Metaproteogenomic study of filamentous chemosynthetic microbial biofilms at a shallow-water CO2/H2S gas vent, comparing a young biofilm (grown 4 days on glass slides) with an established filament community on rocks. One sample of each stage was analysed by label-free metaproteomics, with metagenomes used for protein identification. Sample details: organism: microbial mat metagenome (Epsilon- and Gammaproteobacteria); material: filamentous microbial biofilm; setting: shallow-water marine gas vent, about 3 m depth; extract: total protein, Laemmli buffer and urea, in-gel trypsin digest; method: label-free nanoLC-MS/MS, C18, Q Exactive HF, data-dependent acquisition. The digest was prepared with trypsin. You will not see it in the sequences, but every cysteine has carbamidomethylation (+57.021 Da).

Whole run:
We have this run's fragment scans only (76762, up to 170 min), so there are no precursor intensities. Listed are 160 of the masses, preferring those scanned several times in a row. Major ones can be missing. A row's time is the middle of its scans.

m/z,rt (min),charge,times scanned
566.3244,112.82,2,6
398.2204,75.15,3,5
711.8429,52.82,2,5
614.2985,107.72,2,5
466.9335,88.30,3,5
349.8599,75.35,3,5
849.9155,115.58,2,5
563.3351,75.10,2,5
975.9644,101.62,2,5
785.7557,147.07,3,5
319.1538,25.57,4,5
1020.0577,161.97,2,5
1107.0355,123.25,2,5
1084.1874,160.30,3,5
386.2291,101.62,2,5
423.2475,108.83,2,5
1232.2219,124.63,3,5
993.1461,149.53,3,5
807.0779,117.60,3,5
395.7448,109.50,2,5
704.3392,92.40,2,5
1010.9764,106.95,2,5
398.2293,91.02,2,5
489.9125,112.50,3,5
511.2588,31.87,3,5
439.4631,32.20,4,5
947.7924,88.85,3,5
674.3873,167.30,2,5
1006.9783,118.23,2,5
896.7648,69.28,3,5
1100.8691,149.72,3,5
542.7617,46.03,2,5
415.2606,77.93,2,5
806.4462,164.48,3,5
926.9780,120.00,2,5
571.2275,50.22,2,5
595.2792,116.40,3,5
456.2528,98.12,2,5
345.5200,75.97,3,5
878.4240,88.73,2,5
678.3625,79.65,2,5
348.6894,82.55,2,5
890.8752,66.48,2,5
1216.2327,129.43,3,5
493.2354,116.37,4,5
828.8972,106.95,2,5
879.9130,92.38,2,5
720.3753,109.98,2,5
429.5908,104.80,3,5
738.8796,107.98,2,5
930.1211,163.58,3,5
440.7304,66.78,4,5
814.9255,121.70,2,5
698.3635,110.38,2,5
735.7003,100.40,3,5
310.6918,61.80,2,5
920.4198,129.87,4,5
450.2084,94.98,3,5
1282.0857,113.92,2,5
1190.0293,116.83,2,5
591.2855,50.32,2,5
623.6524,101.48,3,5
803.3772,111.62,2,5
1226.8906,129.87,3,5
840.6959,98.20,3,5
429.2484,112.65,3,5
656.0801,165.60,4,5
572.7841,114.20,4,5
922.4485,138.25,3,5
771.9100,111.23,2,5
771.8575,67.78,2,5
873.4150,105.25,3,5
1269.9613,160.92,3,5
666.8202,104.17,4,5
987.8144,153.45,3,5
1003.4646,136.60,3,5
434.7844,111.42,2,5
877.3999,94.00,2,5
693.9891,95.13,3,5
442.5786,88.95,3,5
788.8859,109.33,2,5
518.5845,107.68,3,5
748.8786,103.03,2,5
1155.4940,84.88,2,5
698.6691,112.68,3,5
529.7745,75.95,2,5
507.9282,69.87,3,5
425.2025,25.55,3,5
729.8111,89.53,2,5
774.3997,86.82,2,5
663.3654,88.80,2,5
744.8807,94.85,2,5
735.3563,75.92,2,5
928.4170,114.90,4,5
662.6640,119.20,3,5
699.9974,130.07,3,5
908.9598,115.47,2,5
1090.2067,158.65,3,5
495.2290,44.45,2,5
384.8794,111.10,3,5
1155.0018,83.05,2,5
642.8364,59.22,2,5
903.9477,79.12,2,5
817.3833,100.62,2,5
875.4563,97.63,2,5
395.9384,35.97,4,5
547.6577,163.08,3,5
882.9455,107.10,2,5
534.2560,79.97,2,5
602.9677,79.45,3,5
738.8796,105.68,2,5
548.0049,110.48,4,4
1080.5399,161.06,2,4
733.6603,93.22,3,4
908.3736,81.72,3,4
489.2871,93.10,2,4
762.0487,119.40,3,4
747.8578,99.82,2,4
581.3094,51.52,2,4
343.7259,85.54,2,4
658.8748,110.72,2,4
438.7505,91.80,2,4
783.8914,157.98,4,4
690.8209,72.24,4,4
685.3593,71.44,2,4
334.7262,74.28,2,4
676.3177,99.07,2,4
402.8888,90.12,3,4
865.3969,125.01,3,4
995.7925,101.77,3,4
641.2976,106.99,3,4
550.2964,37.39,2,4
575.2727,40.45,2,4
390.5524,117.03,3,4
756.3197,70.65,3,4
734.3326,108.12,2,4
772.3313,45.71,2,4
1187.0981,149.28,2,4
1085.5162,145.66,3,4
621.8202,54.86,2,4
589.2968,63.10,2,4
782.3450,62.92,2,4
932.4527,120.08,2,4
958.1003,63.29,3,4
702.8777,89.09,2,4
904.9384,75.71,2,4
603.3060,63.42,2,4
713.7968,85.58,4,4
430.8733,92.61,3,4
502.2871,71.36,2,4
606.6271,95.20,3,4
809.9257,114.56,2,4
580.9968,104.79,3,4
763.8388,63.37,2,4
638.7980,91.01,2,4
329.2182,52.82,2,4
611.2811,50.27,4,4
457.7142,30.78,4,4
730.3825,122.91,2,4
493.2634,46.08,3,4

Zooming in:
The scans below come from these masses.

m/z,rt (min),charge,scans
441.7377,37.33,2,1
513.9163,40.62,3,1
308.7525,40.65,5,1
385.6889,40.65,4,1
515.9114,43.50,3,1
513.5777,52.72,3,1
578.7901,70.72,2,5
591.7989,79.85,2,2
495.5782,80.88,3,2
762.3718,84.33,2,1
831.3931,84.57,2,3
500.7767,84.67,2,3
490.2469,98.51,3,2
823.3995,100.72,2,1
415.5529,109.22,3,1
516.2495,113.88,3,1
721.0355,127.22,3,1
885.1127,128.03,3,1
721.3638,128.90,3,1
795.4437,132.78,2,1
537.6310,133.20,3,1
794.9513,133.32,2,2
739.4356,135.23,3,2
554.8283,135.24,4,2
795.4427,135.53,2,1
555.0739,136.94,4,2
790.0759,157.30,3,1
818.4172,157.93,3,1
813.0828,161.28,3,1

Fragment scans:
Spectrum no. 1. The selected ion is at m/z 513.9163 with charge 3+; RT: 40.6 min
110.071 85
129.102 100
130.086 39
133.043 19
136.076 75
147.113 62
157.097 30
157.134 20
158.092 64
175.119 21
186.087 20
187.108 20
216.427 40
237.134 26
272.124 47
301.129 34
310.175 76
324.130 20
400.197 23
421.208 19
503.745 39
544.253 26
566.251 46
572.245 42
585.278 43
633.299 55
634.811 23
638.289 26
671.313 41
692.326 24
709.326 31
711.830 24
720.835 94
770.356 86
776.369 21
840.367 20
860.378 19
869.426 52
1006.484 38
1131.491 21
Labelled peaks:
147.113: y1+
310.175: y2+
633.299: y5+
770.356: y6+
869.426: y7+
1006.484: y8+
503.745: y8++
585.278: y9++
634.811: y10++
692.326: y11++
720.835: y12++
157.097: b2+
272.124: b3+
671.313: b6+
130.086: y1-NH3+
421.208: y3-H2O+
711.830: y12-H2O++
129.102: a2+
237.134: int. HV
301.129: int. YH
324.130: int. GHE
400.197: int. VYH
110.071: Imm-H
136.076: Imm-Y
Proposed peptide: VGDVYHVHGHEYK
Match confidence: firm, 99%

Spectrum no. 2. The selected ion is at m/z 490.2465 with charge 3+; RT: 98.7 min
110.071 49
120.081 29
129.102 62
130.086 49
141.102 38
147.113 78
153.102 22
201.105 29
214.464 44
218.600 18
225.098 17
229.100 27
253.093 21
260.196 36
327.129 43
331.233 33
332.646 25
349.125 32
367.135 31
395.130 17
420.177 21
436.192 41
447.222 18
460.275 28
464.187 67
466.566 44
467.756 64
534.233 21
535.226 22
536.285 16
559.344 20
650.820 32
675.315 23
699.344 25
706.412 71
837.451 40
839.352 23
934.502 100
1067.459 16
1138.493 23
Labelled peaks: none made
Proposed peptide: unidentified

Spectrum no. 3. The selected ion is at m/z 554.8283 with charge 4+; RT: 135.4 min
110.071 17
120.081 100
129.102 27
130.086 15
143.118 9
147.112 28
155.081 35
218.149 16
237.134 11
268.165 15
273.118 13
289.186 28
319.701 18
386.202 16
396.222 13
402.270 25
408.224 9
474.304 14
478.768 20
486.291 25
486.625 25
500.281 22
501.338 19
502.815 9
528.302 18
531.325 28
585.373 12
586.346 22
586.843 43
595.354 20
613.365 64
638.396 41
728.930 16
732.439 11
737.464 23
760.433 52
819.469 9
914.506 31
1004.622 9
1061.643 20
Labelled peaks:
147.112: y1+
218.149: y2+
289.186: y3+
402.270: y4+
501.338: y5+
638.396: y6+
319.701: y6++
737.464: y7+
474.304: y9++
1004.622: y10+
502.815: y10++
1061.643: y11+
531.325: y11++
595.354: y12++
728.930: y15++
486.291: y15+++
500.281: b5+
613.365: b6+
760.433: b7+
914.506: b9+
129.102: y1-H2O+
130.086: y1-NH3+
586.843: y12-NH3++
585.373: a6+
732.439: a7+
155.081: int. PG
237.134: int. VH
268.165: int. PGL
273.118: int. NSA
386.202: int. NSAI
396.222: int. PGLQ
110.071: Imm-H
120.081: Imm-F
486.625: y15+++ isotope
Proposed peptide: KVNSAIFPGLQGGPLVHVIAAK
Match confidence: firm, 99%

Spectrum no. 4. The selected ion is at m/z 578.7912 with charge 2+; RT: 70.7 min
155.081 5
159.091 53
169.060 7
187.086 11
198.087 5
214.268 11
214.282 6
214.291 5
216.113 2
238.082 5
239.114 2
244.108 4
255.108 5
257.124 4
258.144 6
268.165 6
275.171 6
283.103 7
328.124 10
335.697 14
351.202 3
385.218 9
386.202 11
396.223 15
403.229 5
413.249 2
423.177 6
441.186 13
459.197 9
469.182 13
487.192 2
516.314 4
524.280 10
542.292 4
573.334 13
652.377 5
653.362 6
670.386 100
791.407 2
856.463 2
Labelled peaks:
275.171: y2+
403.229: y3+
516.314: y4+
573.334: y5+
670.386: y6+
335.697: y6++
856.463: y7+
487.192: b5+
258.144: y2-NH3+
385.218: y3-H2O+
386.202: y3-NH3+
653.362: y6-NH3+
169.060: b2-H2O+
283.103: b4-H2O+
469.182: b5-H2O+
459.197: a5+
155.081: int. PG
216.113: int. GW-CO
244.108: int. GW
257.124: int. QQ
268.165: int. PGI
396.223: int. PGIQ
524.280: int. PGIQQ
159.091: Imm-W
Proposed peptide: EGGGWPGIQQK
Match confidence: firm, 99%

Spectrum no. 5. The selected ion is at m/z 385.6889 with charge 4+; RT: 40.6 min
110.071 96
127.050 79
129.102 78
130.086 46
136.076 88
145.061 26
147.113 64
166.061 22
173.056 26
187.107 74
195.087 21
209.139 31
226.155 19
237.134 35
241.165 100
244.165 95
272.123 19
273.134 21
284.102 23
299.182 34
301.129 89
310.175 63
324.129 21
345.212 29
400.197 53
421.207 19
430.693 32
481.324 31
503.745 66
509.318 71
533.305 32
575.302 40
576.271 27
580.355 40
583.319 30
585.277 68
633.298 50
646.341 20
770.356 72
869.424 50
Same neutral mass as scan 1, at another charge and at about the same time. Recurring here: scan 1's b3+, y1+, y2+, y5+, y6+, y7+, y8++ and y9++.
Labelled peaks:
147.113: y1+
310.175: y2+
576.271: y4+
633.298: y5+
770.356: y6+
869.424: y7+
503.745: y8++
585.277: y9++
272.123: b3+
130.086: y1-NH3+
421.207: y3-H2O+
129.102: a2+
145.061: int. GD-CO
173.056: int. GD
195.087: int. HG
209.139: int. HV-CO
237.134: int. HV
273.134: int. YH-CO
301.129: int. YH
324.129: int. GHE
400.197: int. VYH
110.071: Imm-H
136.076: Imm-Y
Proposed peptide: VGDVYHVHGHEYK
Match confidence: firm, 99%

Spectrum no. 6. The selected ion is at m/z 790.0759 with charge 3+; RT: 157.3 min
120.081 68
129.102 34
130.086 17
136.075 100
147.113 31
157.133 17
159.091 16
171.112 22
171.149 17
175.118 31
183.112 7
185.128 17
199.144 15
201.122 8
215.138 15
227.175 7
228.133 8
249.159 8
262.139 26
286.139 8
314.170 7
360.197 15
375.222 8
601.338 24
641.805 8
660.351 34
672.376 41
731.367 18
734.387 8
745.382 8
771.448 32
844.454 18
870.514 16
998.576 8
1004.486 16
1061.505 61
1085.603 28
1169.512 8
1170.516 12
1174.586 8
Labelled peaks:
175.118: y1+
360.197: y3+
601.338: y5+
672.376: y6+
771.448: y7+
870.514: y8+
998.576: y10+
1085.603: y11+
1169.512: b10+
228.133: int. GAV
136.075: Imm-Y
1170.516: b10+ isotope
Proposed peptide: MLDM(+15.99)GIESYLISGAVVAIQGQR at M+1
Match confidence: fair, 65%
Close rivals: M(+15.99)LDMGIESYLISGAVVAIQGQR at M+1 (speculative, 25%)

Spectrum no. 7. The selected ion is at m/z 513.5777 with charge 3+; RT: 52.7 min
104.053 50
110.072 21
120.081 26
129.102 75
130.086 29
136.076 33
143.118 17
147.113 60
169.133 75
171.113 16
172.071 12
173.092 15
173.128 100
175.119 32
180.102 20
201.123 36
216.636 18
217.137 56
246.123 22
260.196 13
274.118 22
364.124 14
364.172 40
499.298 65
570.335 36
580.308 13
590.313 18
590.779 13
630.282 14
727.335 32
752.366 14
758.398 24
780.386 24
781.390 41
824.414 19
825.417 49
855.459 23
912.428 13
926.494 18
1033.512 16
Labelled peaks:
147.113: y1+
1033.512: y9+
590.779: y10++
129.102: y1-H2O+
130.086: y1-NH3+
104.053: Imm-M
Proposed peptide: GGMIM(+15.99)TNDEDIAKK
Match confidence: tentative, 60%
Close rivals: anything else (tentative, 40%)

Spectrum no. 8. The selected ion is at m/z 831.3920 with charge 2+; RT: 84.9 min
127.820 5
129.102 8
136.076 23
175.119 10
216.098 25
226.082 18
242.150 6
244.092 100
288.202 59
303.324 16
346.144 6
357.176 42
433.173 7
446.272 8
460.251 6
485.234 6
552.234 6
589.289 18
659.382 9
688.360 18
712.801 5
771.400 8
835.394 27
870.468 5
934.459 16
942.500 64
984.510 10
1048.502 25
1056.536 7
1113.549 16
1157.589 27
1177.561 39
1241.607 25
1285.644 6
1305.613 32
Labelled peaks:
175.119: y1+
288.202: y2+
460.251: y4+
589.289: y5+
688.360: y6+
835.394: y7+
934.459: y8+
1048.502: y9+
1177.561: y10+
1305.613: y11+
244.092: b2+
357.176: b3+
485.234: b4+
771.400: y7-CH4SO+
870.468: y8-CH4SO+
984.510: y9-CH4SO+
1113.549: y10-CH4SO+
1241.607: y11-CH4SO+
226.082: b2-H2O+
216.098: a2+
242.150: int. IQ
433.173: int. M(+15.99)VEG
Proposed peptide: NEIQENVM(+15.99)VEGDLR
Match confidence: firm, 99%

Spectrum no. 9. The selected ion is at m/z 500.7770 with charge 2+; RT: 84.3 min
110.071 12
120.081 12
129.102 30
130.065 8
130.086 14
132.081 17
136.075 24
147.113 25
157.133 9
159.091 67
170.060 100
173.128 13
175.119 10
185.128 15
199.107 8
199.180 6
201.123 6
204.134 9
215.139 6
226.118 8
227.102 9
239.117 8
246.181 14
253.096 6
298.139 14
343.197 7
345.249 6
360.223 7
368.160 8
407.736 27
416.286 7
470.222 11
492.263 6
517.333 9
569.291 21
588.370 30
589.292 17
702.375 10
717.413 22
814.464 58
Labelled peaks:
147.113: y1+
246.181: y2+
345.249: y3+
416.286: y4+
517.333: y5+
588.370: y6+
717.413: y7+
814.464: y8+
407.736: y8++
129.102: y1-H2O+
130.086: y1-NH3+
492.263: precursor-NH3++
199.107: int. PE-CO
227.102: int. PE
298.139: int. PEA
343.197: int. ATAV
470.222: int. PEATA
569.291: int. PEATAV
159.091: Imm-W
Proposed peptide: WPEATAVVK
Match confidence: firm, 99%

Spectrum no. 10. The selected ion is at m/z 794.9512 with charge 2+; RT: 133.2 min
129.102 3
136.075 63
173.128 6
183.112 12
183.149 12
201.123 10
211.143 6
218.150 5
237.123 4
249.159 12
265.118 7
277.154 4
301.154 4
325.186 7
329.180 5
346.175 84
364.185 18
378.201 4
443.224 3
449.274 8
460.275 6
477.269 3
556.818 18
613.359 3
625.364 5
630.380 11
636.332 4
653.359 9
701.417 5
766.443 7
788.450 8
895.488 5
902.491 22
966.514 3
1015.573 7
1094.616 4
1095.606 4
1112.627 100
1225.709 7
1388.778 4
Labelled peaks:
218.150: y2+
460.275: y4+
630.380: y6+
701.417: y7+
788.450: y8+
902.491: y9+
1015.573: y10+
1112.627: y11+
556.818: y11++
1225.709: y12+
613.359: y12++
1388.778: y13+
201.123: b2+
364.185: b3+
477.269: b4+
129.102: y1-H2O+
329.180: y3-H2O+
1094.616: y11-H2O+
1095.606: y11-NH3+
183.112: b2-H2O+
346.175: b3-H2O+
173.128: a2+
449.274: a4+
183.149: int. LP-CO
211.143: int. LP
237.123: int. TY-CO
249.159: int. YL-CO
265.118: int. TY
277.154: int. YL
325.186: int. PIN
378.201: int. TYL
136.075: Imm-Y
Proposed peptide: VTYLPINSAGLIEAK
Match confidence: firm, 99%

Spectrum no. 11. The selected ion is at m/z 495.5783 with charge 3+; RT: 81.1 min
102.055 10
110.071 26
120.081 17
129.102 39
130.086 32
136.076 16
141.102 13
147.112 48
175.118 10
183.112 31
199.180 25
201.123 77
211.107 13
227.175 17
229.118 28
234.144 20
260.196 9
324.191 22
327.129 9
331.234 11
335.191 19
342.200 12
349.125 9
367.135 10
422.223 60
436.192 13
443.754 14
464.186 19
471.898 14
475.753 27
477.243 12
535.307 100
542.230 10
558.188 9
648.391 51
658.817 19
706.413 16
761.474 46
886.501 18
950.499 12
Labelled peaks: none made
Proposed peptide: unassigned

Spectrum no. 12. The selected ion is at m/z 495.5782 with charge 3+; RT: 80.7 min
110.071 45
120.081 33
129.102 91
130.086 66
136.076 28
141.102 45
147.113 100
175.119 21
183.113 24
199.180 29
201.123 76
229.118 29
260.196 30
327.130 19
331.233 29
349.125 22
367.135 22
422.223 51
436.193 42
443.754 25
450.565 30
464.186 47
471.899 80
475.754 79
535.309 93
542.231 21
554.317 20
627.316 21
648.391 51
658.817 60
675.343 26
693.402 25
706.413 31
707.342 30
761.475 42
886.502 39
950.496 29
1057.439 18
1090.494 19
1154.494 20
Labelled peaks: none made
Proposed peptide: none found

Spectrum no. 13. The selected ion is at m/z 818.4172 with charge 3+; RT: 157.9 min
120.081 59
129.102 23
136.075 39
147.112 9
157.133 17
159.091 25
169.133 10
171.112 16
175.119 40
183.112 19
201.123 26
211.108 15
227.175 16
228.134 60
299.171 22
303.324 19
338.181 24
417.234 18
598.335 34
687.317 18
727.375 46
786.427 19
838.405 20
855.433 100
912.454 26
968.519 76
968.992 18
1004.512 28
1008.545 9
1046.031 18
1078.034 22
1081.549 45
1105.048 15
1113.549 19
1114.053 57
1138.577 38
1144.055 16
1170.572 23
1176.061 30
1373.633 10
Labelled peaks:
175.119: y1+
338.181: y2+
598.335: y4+
727.375: y5+
855.433: y6+
968.519: y7+
912.454: y14++
968.992: y15++
1004.512: y16++
1078.034: y17++
1113.549: y18++
1170.572: y19++
228.134: b2+
299.171: b3+
786.427: b7+
838.405: y6-NH3+
1046.031: y17-CH4SO++
1081.549: y18-CH4SO++
1105.048: y18-NH3++
1138.577: y19-CH4SO++
211.108: b2-NH3+
227.175: int. LL
120.081: Imm-F
136.075: Imm-Y
Proposed peptide: INAM(+15.99)AIRPDMENLLQEFLYR
Match confidence: firm, 99%

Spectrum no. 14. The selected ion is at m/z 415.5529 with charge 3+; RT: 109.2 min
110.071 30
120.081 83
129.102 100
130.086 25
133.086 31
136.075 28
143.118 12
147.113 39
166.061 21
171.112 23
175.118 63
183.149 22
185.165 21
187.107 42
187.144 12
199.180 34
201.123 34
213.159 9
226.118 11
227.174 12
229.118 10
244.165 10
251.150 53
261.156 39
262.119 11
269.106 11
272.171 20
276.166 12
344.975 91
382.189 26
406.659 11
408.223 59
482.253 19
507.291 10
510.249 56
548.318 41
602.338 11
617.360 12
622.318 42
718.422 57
Labelled peaks:
147.113: y1+
261.156: y2+
408.223: y3+
507.291: y4+
622.318: y5+
251.150: b2+
382.189: b3+
510.249: b5+
129.102: y1-H2O+
130.086: y1-NH3+
482.253: a5+
110.071: Imm-H
120.081: Imm-F
Proposed peptide: IHMAGIDVFNK
Match confidence: firm, 99%

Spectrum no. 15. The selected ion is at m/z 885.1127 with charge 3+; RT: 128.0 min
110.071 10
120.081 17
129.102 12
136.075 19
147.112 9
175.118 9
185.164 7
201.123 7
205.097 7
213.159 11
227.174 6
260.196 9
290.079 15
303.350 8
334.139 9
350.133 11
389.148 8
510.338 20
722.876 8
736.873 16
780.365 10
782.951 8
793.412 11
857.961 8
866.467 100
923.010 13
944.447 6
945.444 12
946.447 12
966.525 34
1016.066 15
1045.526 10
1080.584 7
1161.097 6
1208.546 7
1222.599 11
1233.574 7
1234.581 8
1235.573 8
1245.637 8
Labelled peaks:
147.112: y1+
260.196: y2+
510.338: y4+
866.467: y16++
923.010: y17++
966.525: y18++
1016.066: y19++
1080.584: y20++
205.097: b2+
334.139: b3+
129.102: y1-H2O+
857.961: y16-NH3++
201.123: int. SL
290.079: int. EC
389.148: int. CEV
110.071: Imm-H
120.081: Imm-F
Proposed peptide: FGECEVSLPGGCAIGQRPIDLHLK
Match confidence: good, 90%

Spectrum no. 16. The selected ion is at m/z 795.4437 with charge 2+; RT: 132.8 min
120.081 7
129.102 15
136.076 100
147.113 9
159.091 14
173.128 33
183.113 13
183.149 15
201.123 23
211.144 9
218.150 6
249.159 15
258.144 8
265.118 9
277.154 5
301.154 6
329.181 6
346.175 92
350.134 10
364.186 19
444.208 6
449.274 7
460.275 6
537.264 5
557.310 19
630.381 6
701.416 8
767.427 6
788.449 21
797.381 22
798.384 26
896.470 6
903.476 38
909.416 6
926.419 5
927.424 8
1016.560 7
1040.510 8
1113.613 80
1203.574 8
Compared with scan 10, the neutral mass is about 0.99 Da heavier. Shared peaks include scan 10's b2+, b3+, y2+, y4+, y6+, y7+ and y8+. Shifted by that mass, divided by the ion's charge: that scan's y9+ to 903.476, y10+ to 1016.560, y11+ to 1113.613, y11++ to 557.310.
Labelled peaks:
147.113: y1+
218.150: y2+
460.275: y4+
630.381: y6+
701.416: y7+
788.449: y8+
903.476: y9+
1016.560: y10+
1113.613: y11+
557.310: y11++
201.123: b2+
364.186: b3+
129.102: y1-H2O+
329.181: y3-H2O+
183.113: b2-H2O+
346.175: b3-H2O+
173.128: a2+
183.149: int. LP-CO
211.144: int. LP
249.159: int. YL-CO
265.118: int. TY
277.154: int. YL
136.076: Imm-Y
Proposed peptide: VTYLPIN(+0.98)SAGLIEAK
Match confidence: firm, 99%

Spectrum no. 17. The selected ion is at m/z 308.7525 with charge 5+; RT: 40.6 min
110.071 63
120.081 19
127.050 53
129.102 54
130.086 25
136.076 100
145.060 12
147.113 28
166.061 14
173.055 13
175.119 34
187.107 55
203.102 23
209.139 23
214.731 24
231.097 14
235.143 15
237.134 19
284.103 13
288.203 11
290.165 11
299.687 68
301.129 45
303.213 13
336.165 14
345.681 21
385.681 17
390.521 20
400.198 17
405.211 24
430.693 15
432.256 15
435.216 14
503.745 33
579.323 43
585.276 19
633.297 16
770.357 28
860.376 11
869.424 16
The same neutral mass as scan 5, in a different charge state and at about the same time. The peaks in common include scan 5's y1+, y5+, y6+, y7+, y8++ and y9++.
Labelled peaks:
147.113: y1+
633.297: y5+
770.357: y6+
385.681: y6++
869.424: y7+
435.216: y7++
503.745: y8++
585.276: y9++
390.521: y9+++
130.086: y1-NH3+
129.102: a2+
145.060: int. GD-CO
173.055: int. GD
209.139: int. HV-CO
237.134: int. HV
301.129: int. YH
400.198: int. VYH
110.071: Imm-H
136.076: Imm-Y
Proposed peptide: VGDVYHVHGHEYK
Match confidence: firm, 99%

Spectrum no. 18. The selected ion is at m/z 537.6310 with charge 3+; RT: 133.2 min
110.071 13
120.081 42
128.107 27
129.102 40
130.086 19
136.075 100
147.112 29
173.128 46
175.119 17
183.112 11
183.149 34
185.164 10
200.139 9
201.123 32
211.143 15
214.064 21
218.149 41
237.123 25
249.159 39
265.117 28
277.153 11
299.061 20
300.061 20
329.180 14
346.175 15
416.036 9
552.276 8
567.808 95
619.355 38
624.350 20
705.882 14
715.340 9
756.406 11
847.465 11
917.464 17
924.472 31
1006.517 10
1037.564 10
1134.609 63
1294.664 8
Compared with scan 10, the neutral mass is about 21.98 Da heavier. Shared peaks include scan 10's b2+ and y2+. Moved by the same mass, divided by the ion's charge: that scan's y9+ to 924.472, y10+ to 1037.564, y11+ to 1134.609, y11++ to 567.808, y12++ to 624.350.
Labelled peaks:
147.112: y1+
218.149: y2+
924.472: y9+
1037.564: y10+
1134.609: y11+
567.808: y11++
624.350: y12++
705.882: y13++
756.406: y14++
201.123: b2+
129.102: y1-H2O+
130.086: y1-NH3+
200.139: y2-H2O+
183.112: b2-H2O+
346.175: b3-H2O+
173.128: a2+
183.149: int. LP-CO
211.143: int. LP
237.123: int. TY-CO
249.159: int. YL-CO
265.117: int. TY
277.153: int. YL
329.180: int. SAGL
136.075: Imm-Y
Proposed peptide: VTYLPINSAGLIEAK with a sodium ion in place of a proton (+21.982 Da) (unlocalised)
Match confidence: good, 90%

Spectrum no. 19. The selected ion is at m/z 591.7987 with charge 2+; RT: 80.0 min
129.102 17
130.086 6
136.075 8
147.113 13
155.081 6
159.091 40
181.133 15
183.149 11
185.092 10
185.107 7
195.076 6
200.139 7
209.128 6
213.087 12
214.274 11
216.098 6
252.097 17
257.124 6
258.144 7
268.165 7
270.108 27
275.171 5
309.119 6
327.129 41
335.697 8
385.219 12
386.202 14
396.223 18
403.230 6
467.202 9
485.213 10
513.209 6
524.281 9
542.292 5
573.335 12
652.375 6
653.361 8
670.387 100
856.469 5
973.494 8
Against scan 4, the neutral mass is about 26.02 Da heavier. Shared peaks include that scan's y2+, y3+, y5+, y6+, y6++ and y7+. Moved by the same mass: that scan's b5+ to 513.209.
Labelled peaks:
147.113: y1+
275.171: y2+
403.230: y3+
573.335: y5+
670.387: y6+
335.697: y6++
856.469: y7+
213.087: b2+
270.108: b3+
327.129: b4+
513.209: b5+
129.102: y1-H2O+
130.086: y1-NH3+
258.144: y2-NH3+
385.219: y3-H2O+
386.202: y3-NH3+
653.361: y6-NH3+
195.076: b2-H2O+
252.097: b3-H2O+
309.119: b4-H2O+
185.092: a2+
485.213: a5+
155.081: int. PG
257.124: int. QQ
268.165: int. PGI
396.223: int. PGIQ
524.281: int. PGIQQ
159.091: Imm-W
Proposed peptide: (+26.02)-EGGGWPGIQQK
Match confidence: good, 85%
Close rivals: anything else (speculative, 15%)

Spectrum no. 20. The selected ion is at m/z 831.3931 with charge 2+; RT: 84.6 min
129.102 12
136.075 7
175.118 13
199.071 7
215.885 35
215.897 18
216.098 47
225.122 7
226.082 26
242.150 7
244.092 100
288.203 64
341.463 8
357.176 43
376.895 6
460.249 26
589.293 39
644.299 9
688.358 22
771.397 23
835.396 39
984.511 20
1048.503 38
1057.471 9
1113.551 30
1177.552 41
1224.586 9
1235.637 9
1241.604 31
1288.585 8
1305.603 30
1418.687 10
The same precursor as scan 8 and at about the same time. Shared peaks include that scan's y2+, y4+, y5+, y6+, y7+, y9+, y10+ and y11+.
Labelled peaks:
175.118: y1+
288.203: y2+
460.249: y4+
589.293: y5+
688.358: y6+
835.396: y7+
1048.503: y9+
1177.552: y10+
1305.603: y11+
1418.687: y12+
244.092: b2+
357.176: b3+
771.397: y7-CH4SO+
984.511: y9-CH4SO+
1113.551: y10-CH4SO+
1241.604: y11-CH4SO+
1288.585: y11-NH3+
644.299: y11-H2O++
226.082: b2-H2O+
216.098: a2+
242.150: int. IQ
Proposed peptide: NEIQENVM(+15.99)VEGDLR
Match confidence: firm, 99%

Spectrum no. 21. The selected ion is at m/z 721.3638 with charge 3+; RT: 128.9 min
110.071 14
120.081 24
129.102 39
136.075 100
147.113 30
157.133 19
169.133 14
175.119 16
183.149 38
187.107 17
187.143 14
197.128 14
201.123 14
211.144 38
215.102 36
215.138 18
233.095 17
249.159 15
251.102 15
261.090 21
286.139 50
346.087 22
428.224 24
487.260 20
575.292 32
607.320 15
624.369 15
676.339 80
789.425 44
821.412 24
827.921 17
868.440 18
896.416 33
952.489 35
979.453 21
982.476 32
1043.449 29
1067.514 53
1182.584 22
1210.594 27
Labelled peaks:
147.113: y1+
428.224: y4+
575.292: y5+
676.339: y6+
789.425: y7+
952.489: y8+
1067.514: y9+
211.144: b2+
624.369: b6+
868.440: b8+
982.476: b9+
1210.594: b11+
129.102: y1-H2O+
183.149: a2+
169.133: int. PV-CO
187.107: int. VS
187.143: int. LT-CO
197.128: int. PV
215.138: int. LT
110.071: Imm-H
120.081: Imm-F
136.075: Imm-Y
Proposed peptide: LPVSVQEN(+0.98)NIDYLTFSGHK
Match confidence: tentative, 60%
Close rivals: LPVSVQENN(+0.98)IDYLTFSGHK (speculative, 30%); LPVSVQ(+0.98)ENNIDYLTFSGHK (speculative, 5%)

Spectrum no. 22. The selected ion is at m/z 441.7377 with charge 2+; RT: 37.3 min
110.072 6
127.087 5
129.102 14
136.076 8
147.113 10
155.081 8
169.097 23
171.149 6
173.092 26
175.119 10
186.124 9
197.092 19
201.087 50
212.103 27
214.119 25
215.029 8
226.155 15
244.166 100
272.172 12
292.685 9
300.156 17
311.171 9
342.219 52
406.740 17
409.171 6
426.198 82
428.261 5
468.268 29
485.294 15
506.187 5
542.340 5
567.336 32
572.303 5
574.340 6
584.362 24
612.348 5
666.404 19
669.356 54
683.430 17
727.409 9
Labelled peaks:
147.113: y1+
244.166: y2+
572.303: y5+
669.356: y6+
214.119: b2+
311.171: b3+
129.102: y1-H2O+
226.155: y2-H2O+
197.092: b2-NH3+
186.124: a2+
426.198: int. PNVD
Proposed peptide: VNPNVDPK
Match confidence: firm, 98%

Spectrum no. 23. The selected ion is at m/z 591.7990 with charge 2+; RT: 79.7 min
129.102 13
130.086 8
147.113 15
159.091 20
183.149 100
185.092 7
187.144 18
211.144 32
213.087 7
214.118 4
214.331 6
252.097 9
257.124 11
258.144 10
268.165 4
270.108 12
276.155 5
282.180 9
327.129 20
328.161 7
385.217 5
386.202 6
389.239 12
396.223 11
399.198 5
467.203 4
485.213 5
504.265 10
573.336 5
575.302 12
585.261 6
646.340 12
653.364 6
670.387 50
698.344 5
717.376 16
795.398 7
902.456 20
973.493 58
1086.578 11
Same precursor as scan 19 and at about the same time. The peaks in common include that scan's b2+, b3+, b4+, y1+, y5+ and y6+.
Labelled peaks:
147.113: y1+
573.336: y5+
670.387: y6+
213.087: b2+
270.108: b3+
327.129: b4+
129.102: y1-H2O+
130.086: y1-NH3+
258.144: y2-NH3+
385.217: y3-H2O+
386.202: y3-NH3+
653.364: y6-NH3+
252.097: b3-H2O+
185.092: a2+
268.165: int. PGI
396.223: int. PGIQ
159.091: Imm-W
Proposed peptide: (+26.02)-EGGGWPGIQQK
Match confidence: good, 90%

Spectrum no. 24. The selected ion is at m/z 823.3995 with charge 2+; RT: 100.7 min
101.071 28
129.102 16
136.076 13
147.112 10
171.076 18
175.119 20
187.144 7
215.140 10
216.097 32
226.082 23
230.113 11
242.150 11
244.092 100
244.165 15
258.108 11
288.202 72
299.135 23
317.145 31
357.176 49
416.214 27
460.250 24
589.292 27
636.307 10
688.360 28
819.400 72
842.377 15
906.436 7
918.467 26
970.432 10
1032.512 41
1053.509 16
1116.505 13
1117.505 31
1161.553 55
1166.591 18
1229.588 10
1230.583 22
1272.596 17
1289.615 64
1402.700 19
Relative to scan 8, the neutral mass is about 15.99 Da lighter. Recurring here: scan 8's b2+, b3+, y1+, y2+, y4+, y5+ and y6+. Shifted by that mass: that scan's y7+ to 819.400, y8+ to 918.467, y9+ to 1032.512, y10+ to 1161.553, y11+ to 1289.615.
Labelled peaks:
175.119: y1+
288.202: y2+
460.250: y4+
589.292: y5+
688.360: y6+
819.400: y7+
918.467: y8+
1032.512: y9+
1161.553: y10+
1289.615: y11+
1402.700: y12+
244.092: b2+
357.176: b3+
1272.596: y11-NH3+
636.307: y11-H2O++
226.082: b2-H2O+
216.097: a2+
230.113: int. QE-CO
242.150: int. IQ
258.108: int. QE
101.071: Imm-Q
Proposed peptide: NEIQENVMVEGDLR
Match confidence: firm, 99%

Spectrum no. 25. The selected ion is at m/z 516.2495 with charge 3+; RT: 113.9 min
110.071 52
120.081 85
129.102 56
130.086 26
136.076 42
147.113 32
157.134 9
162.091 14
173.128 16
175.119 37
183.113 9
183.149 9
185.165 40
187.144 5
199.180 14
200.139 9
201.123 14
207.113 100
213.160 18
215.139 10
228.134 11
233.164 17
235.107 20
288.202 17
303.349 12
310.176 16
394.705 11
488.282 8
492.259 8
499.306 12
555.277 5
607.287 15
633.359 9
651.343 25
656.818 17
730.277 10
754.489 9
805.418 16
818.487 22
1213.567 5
Labelled peaks:
147.113: y1+
310.176: y2+
492.259: y7++
1213.567: y9+
607.287: y9++
656.818: y10++
235.107: b2+
129.102: y1-H2O+
130.086: y1-NH3+
207.113: a2+
120.081: Imm-F
136.076: Imm-Y
Proposed peptide: SFVDDFCRPIYK
Match confidence: good, 90%

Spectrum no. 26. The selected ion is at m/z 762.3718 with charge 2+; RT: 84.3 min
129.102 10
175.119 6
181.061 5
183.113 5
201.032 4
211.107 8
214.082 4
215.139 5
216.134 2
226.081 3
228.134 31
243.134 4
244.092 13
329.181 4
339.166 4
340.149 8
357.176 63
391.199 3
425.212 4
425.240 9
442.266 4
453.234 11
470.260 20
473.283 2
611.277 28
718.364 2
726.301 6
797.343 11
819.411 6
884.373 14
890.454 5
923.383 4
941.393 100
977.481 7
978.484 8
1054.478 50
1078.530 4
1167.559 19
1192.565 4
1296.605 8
Labelled peaks:
175.119: y1+
425.212: y3+
611.277: y5+
726.301: y6+
797.343: y7+
884.373: y8+
941.393: y9+
1054.478: y10+
1167.559: y11+
1296.605: y12+
228.134: b2+
357.176: b3+
470.260: b4+
923.383: y9-H2O+
211.107: b2-NH3+
339.166: b3-H2O+
340.149: b3-NH3+
453.234: b4-NH3+
329.181: a3+
442.266: a4+
215.139: int. EL-CO
226.081: int. NE-H2O
243.134: int. EL
244.092: int. NE
Proposed peptide: LNELIGSADGESYR
Match confidence: firm, 99%

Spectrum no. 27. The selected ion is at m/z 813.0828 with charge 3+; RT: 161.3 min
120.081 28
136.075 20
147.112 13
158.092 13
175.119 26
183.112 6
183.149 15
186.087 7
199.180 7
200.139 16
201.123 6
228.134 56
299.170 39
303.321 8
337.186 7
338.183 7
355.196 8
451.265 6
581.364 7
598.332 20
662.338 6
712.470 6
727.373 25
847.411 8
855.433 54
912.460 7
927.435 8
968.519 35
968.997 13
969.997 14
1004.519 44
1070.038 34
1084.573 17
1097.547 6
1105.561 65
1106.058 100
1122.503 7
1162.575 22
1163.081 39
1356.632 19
Against scan 13, this peptide measures about 16.00 Da lighter. Recurring here: scan 13's y2+, y4+, y5+, y6+, y7+, y14++, y15++ and y16++. Moved by the same mass, divided by the ion's charge: that scan's y17++ to 1070.038, y18++ to 1105.561, y19++ to 1162.575.
Labelled peaks:
175.119: y1+
338.183: y2+
451.265: y3+
598.332: y4+
727.373: y5+
855.433: y6+
968.519: y7+
912.460: y14++
968.997: y15++
1004.519: y16++
1070.038: y17++
1105.561: y18++
1162.575: y19++
228.134: b2+
299.170: b3+
1356.632: b12+
158.092: y1-NH3+
200.139: a2+
186.087: int. NA
120.081: Imm-F
136.075: Imm-Y
1106.058: y18++ isotope
1163.081: y19++ isotope
Proposed peptide: INAMAIRPDMENLLQEFLYR
Match confidence: firm, 99%

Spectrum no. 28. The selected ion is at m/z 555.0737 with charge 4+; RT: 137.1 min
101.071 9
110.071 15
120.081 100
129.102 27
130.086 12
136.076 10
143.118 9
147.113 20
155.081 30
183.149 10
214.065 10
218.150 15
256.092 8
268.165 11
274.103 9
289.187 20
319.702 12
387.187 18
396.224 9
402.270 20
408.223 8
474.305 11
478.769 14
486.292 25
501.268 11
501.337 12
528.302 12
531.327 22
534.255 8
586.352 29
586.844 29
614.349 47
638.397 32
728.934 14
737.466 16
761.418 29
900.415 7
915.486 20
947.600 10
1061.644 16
Compared with scan 3, the neutral mass is about 0.98 Da heavier. The peaks in common include scan 3's y6+, y6++, y7+, y9++, y11+, y11++, y15++ and y15+++. Moved by the same mass: scan 3's b5+ to 501.268, b6+ to 614.349, b7+ to 761.418, b9+ to 915.486.
Labelled peaks:
147.113: y1+
218.150: y2+
289.187: y3+
402.270: y4+
501.337: y5+
638.397: y6+
319.702: y6++
737.466: y7+
947.600: y9+
474.305: y9++
1061.644: y11+
531.327: y11++
728.934: y15++
486.292: y15+++
501.268: b5+
614.349: b6+
761.418: b7+
915.486: b9+
129.102: y1-H2O+
130.086: y1-NH3+
586.844: y12-NH3++
586.352: a6+
155.081: int. PG
256.092: int. N(+0.98)SA-H2O
268.165: int. PGL
274.103: int. N(+0.98)SA
387.187: int. N(+0.98)SAI
396.224: int. PGLQ
101.071: Imm-Q
110.071: Imm-H
120.081: Imm-F
Proposed peptide: KVN(+0.98)SAIFPGLQGGPLVHVIAAK
Match confidence: good, 95%

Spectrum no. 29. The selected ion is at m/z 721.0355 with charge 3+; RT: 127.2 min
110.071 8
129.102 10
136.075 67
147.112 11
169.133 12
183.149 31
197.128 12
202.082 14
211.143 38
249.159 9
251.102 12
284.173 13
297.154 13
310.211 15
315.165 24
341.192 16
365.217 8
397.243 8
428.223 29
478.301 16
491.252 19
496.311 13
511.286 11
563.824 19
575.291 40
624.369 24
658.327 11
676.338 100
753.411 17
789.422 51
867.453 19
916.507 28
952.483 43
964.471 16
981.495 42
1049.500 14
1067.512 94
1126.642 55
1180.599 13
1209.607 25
Labelled peaks:
147.112: y1+
284.173: y2+
341.192: y3+
428.223: y4+
575.291: y5+
676.338: y6+
789.422: y7+
952.483: y8+
1067.512: y9+
1180.599: y10+
211.143: b2+
310.211: b3+
397.243: b4+
496.311: b5+
624.369: b6+
753.411: b7+
867.453: b8+
981.495: b9+
1209.607: b11+
129.102: y1-H2O+
658.327: y6-H2O+
1049.500: y9-H2O+
478.301: b5-H2O+
964.471: b9-NH3+
183.149: a2+
169.133: int. PV-CO
197.128: int. PV
297.154: int. SVQ-H2O
315.165: int. SVQ
511.286: int. PVSVQ
110.071: Imm-H
136.075: Imm-Y
Proposed peptide: LPVSVQENNIDYLTFSGHK
Match confidence: fair, 75%
Close rivals: PLVSVQENNIDYLTFSGHK (speculative, 25%)

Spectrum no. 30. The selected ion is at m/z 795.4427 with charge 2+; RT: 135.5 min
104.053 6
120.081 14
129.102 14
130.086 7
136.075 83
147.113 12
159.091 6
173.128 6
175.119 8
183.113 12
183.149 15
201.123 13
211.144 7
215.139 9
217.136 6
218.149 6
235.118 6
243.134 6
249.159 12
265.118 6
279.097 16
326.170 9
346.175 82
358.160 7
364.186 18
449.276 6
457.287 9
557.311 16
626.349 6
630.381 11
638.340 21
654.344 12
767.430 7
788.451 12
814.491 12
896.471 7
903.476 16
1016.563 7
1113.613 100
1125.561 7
The same precursor as scan 16, but 3 min later. The peaks in common include that scan's y1+, y2+, y6+, y8+, y9+, y10+, y11+ and y11++.
Labelled peaks:
147.113: y1+
218.149: y2+
630.381: y6+
788.451: y8+
903.476: y9+
1016.563: y10+
1113.613: y11+
557.311: y11++
201.123: b2+
364.186: b3+
129.102: y1-H2O+
130.086: y1-NH3+
183.113: b2-H2O+
346.175: b3-H2O+
173.128: a2+
183.149: int. LP-CO
211.144: int. LP
215.139: int. IE-CO
243.134: int. IE
265.118: int. TY
326.170: int. PIN(+0.98)
136.075: Imm-Y
Proposed peptide: VTYLPIN(+0.98)SAGLIEAK
Match confidence: firm, 99%

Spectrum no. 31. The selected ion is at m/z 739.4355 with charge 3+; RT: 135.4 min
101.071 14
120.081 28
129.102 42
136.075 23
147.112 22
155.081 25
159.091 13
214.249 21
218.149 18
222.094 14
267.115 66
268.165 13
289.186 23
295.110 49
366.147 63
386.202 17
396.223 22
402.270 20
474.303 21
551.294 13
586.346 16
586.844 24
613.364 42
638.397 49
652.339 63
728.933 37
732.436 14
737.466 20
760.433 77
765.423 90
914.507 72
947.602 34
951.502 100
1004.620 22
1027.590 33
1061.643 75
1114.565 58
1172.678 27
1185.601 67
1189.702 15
Same neutral mass as scan 3, at another charge and at about the same time. Shared peaks include that scan's y3+, y4+, y6+, y7+, y9++, y10+, y11+ and y15++.
Labelled peaks:
147.112: y1+
218.149: y2+
289.186: y3+
402.270: y4+
638.397: y6+
737.466: y7+
947.602: y9+
474.303: y9++
1004.620: y10+
1061.643: y11+
1189.702: y12+
728.933: y15++
613.364: b6+
760.433: b7+
914.507: b9+
1027.590: b10+
129.102: y1-H2O+
1172.678: y12-NH3+
586.844: y12-NH3++
732.436: a7+
155.081: int. PG
268.165: int. PGL
386.202: int. NSAI
396.223: int. PGLQ
101.071: Imm-Q
120.081: Imm-F
Proposed peptide: KVNSAIFPGLQGGPLVHVIAAK
Match confidence: firm, 99%
Likely interfering peptide: MYAYWITVNYR, 2+, precursor 740.36. Ions: b2+ 295.110, b3+ 366.147, y4+ 551.294, y5+ 652.339, y6+ 765.423, y7+ 951.502, y8+ 1114.565, y9+ 1185.601

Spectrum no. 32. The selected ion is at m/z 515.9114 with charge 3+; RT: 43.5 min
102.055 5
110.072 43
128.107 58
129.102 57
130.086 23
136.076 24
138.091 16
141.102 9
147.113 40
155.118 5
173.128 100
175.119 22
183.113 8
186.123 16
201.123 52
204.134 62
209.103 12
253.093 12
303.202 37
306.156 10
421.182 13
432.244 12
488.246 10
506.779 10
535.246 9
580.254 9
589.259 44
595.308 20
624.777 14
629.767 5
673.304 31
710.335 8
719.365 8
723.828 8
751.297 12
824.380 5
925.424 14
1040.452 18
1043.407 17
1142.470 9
Labelled peaks:
147.113: y1+
204.134: y2+
303.202: y3+
432.244: y4+
595.308: y5+
710.335: y6+
824.380: y7+
925.424: y8+
1040.452: y9+
589.259: y10++
624.777: y11++
673.304: y12++
723.828: y13++
201.123: b2+
129.102: y1-H2O+
130.086: y1-NH3+
186.123: y2-H2O+
580.254: y10-H2O++
183.113: b2-H2O+
173.128: a2+
209.103: int. AH
253.093: int. HD
306.156: int. PAH
421.182: int. PAHD
102.055: Imm-E
110.072: Imm-H
136.076: Imm-Y
Proposed peptide: VTPAHDTNDYEVGK
Match confidence: firm, 99%

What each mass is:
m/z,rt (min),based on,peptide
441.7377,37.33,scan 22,VNPNVDPK
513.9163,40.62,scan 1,VGDVYHVHGHEYK
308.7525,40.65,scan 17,VGDVYHVHGHEYK
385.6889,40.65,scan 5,VGDVYHVHGHEYK
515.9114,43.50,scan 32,VTPAHDTNDYEVGK
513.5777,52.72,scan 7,GGMIM(+15.99)TNDEDIAKK (uncertain)
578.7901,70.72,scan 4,EGGGWPGIQQK
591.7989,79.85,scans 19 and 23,(+26.02)-EGGGWPGIQQK
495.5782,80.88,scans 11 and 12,unknown
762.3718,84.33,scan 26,LNELIGSADGESYR
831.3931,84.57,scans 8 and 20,NEIQENVM(+15.99)VEGDLR
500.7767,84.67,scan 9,WPEATAVVK
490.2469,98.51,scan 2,unknown
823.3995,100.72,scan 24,NEIQENVMVEGDLR
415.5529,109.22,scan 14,IHMAGIDVFNK
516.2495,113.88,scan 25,SFVDDFCRPIYK
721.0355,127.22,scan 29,LPVSVQENNIDYLTFSGHK (uncertain)
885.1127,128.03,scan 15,FGECEVSLPGGCAIGQRPIDLHLK
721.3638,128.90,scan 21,LPVSVQEN(+0.98)NIDYLTFSGHK (site uncertain)
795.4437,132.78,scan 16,VTYLPIN(+0.98)SAGLIEAK
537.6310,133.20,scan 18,"VTYLPINSAGLIEAK plus a sodium ion in place of a proton (+21.982 Da), site not determined"
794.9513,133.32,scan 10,VTYLPINSAGLIEAK
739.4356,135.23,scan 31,KVNSAIFPGLQGGPLVHVIAAK
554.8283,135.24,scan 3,KVNSAIFPGLQGGPLVHVIAAK
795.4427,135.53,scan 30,VTYLPIN(+0.98)SAGLIEAK
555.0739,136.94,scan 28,KVN(+0.98)SAIFPGLQGGPLVHVIAAK
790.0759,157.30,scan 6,MLDM(+15.99)GIESYLISGAVVAIQGQR at M+1 (site uncertain)
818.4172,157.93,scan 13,INAM(+15.99)AIRPDMENLLQEFLYR
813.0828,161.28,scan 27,INAMAIRPDMENLLQEFLYR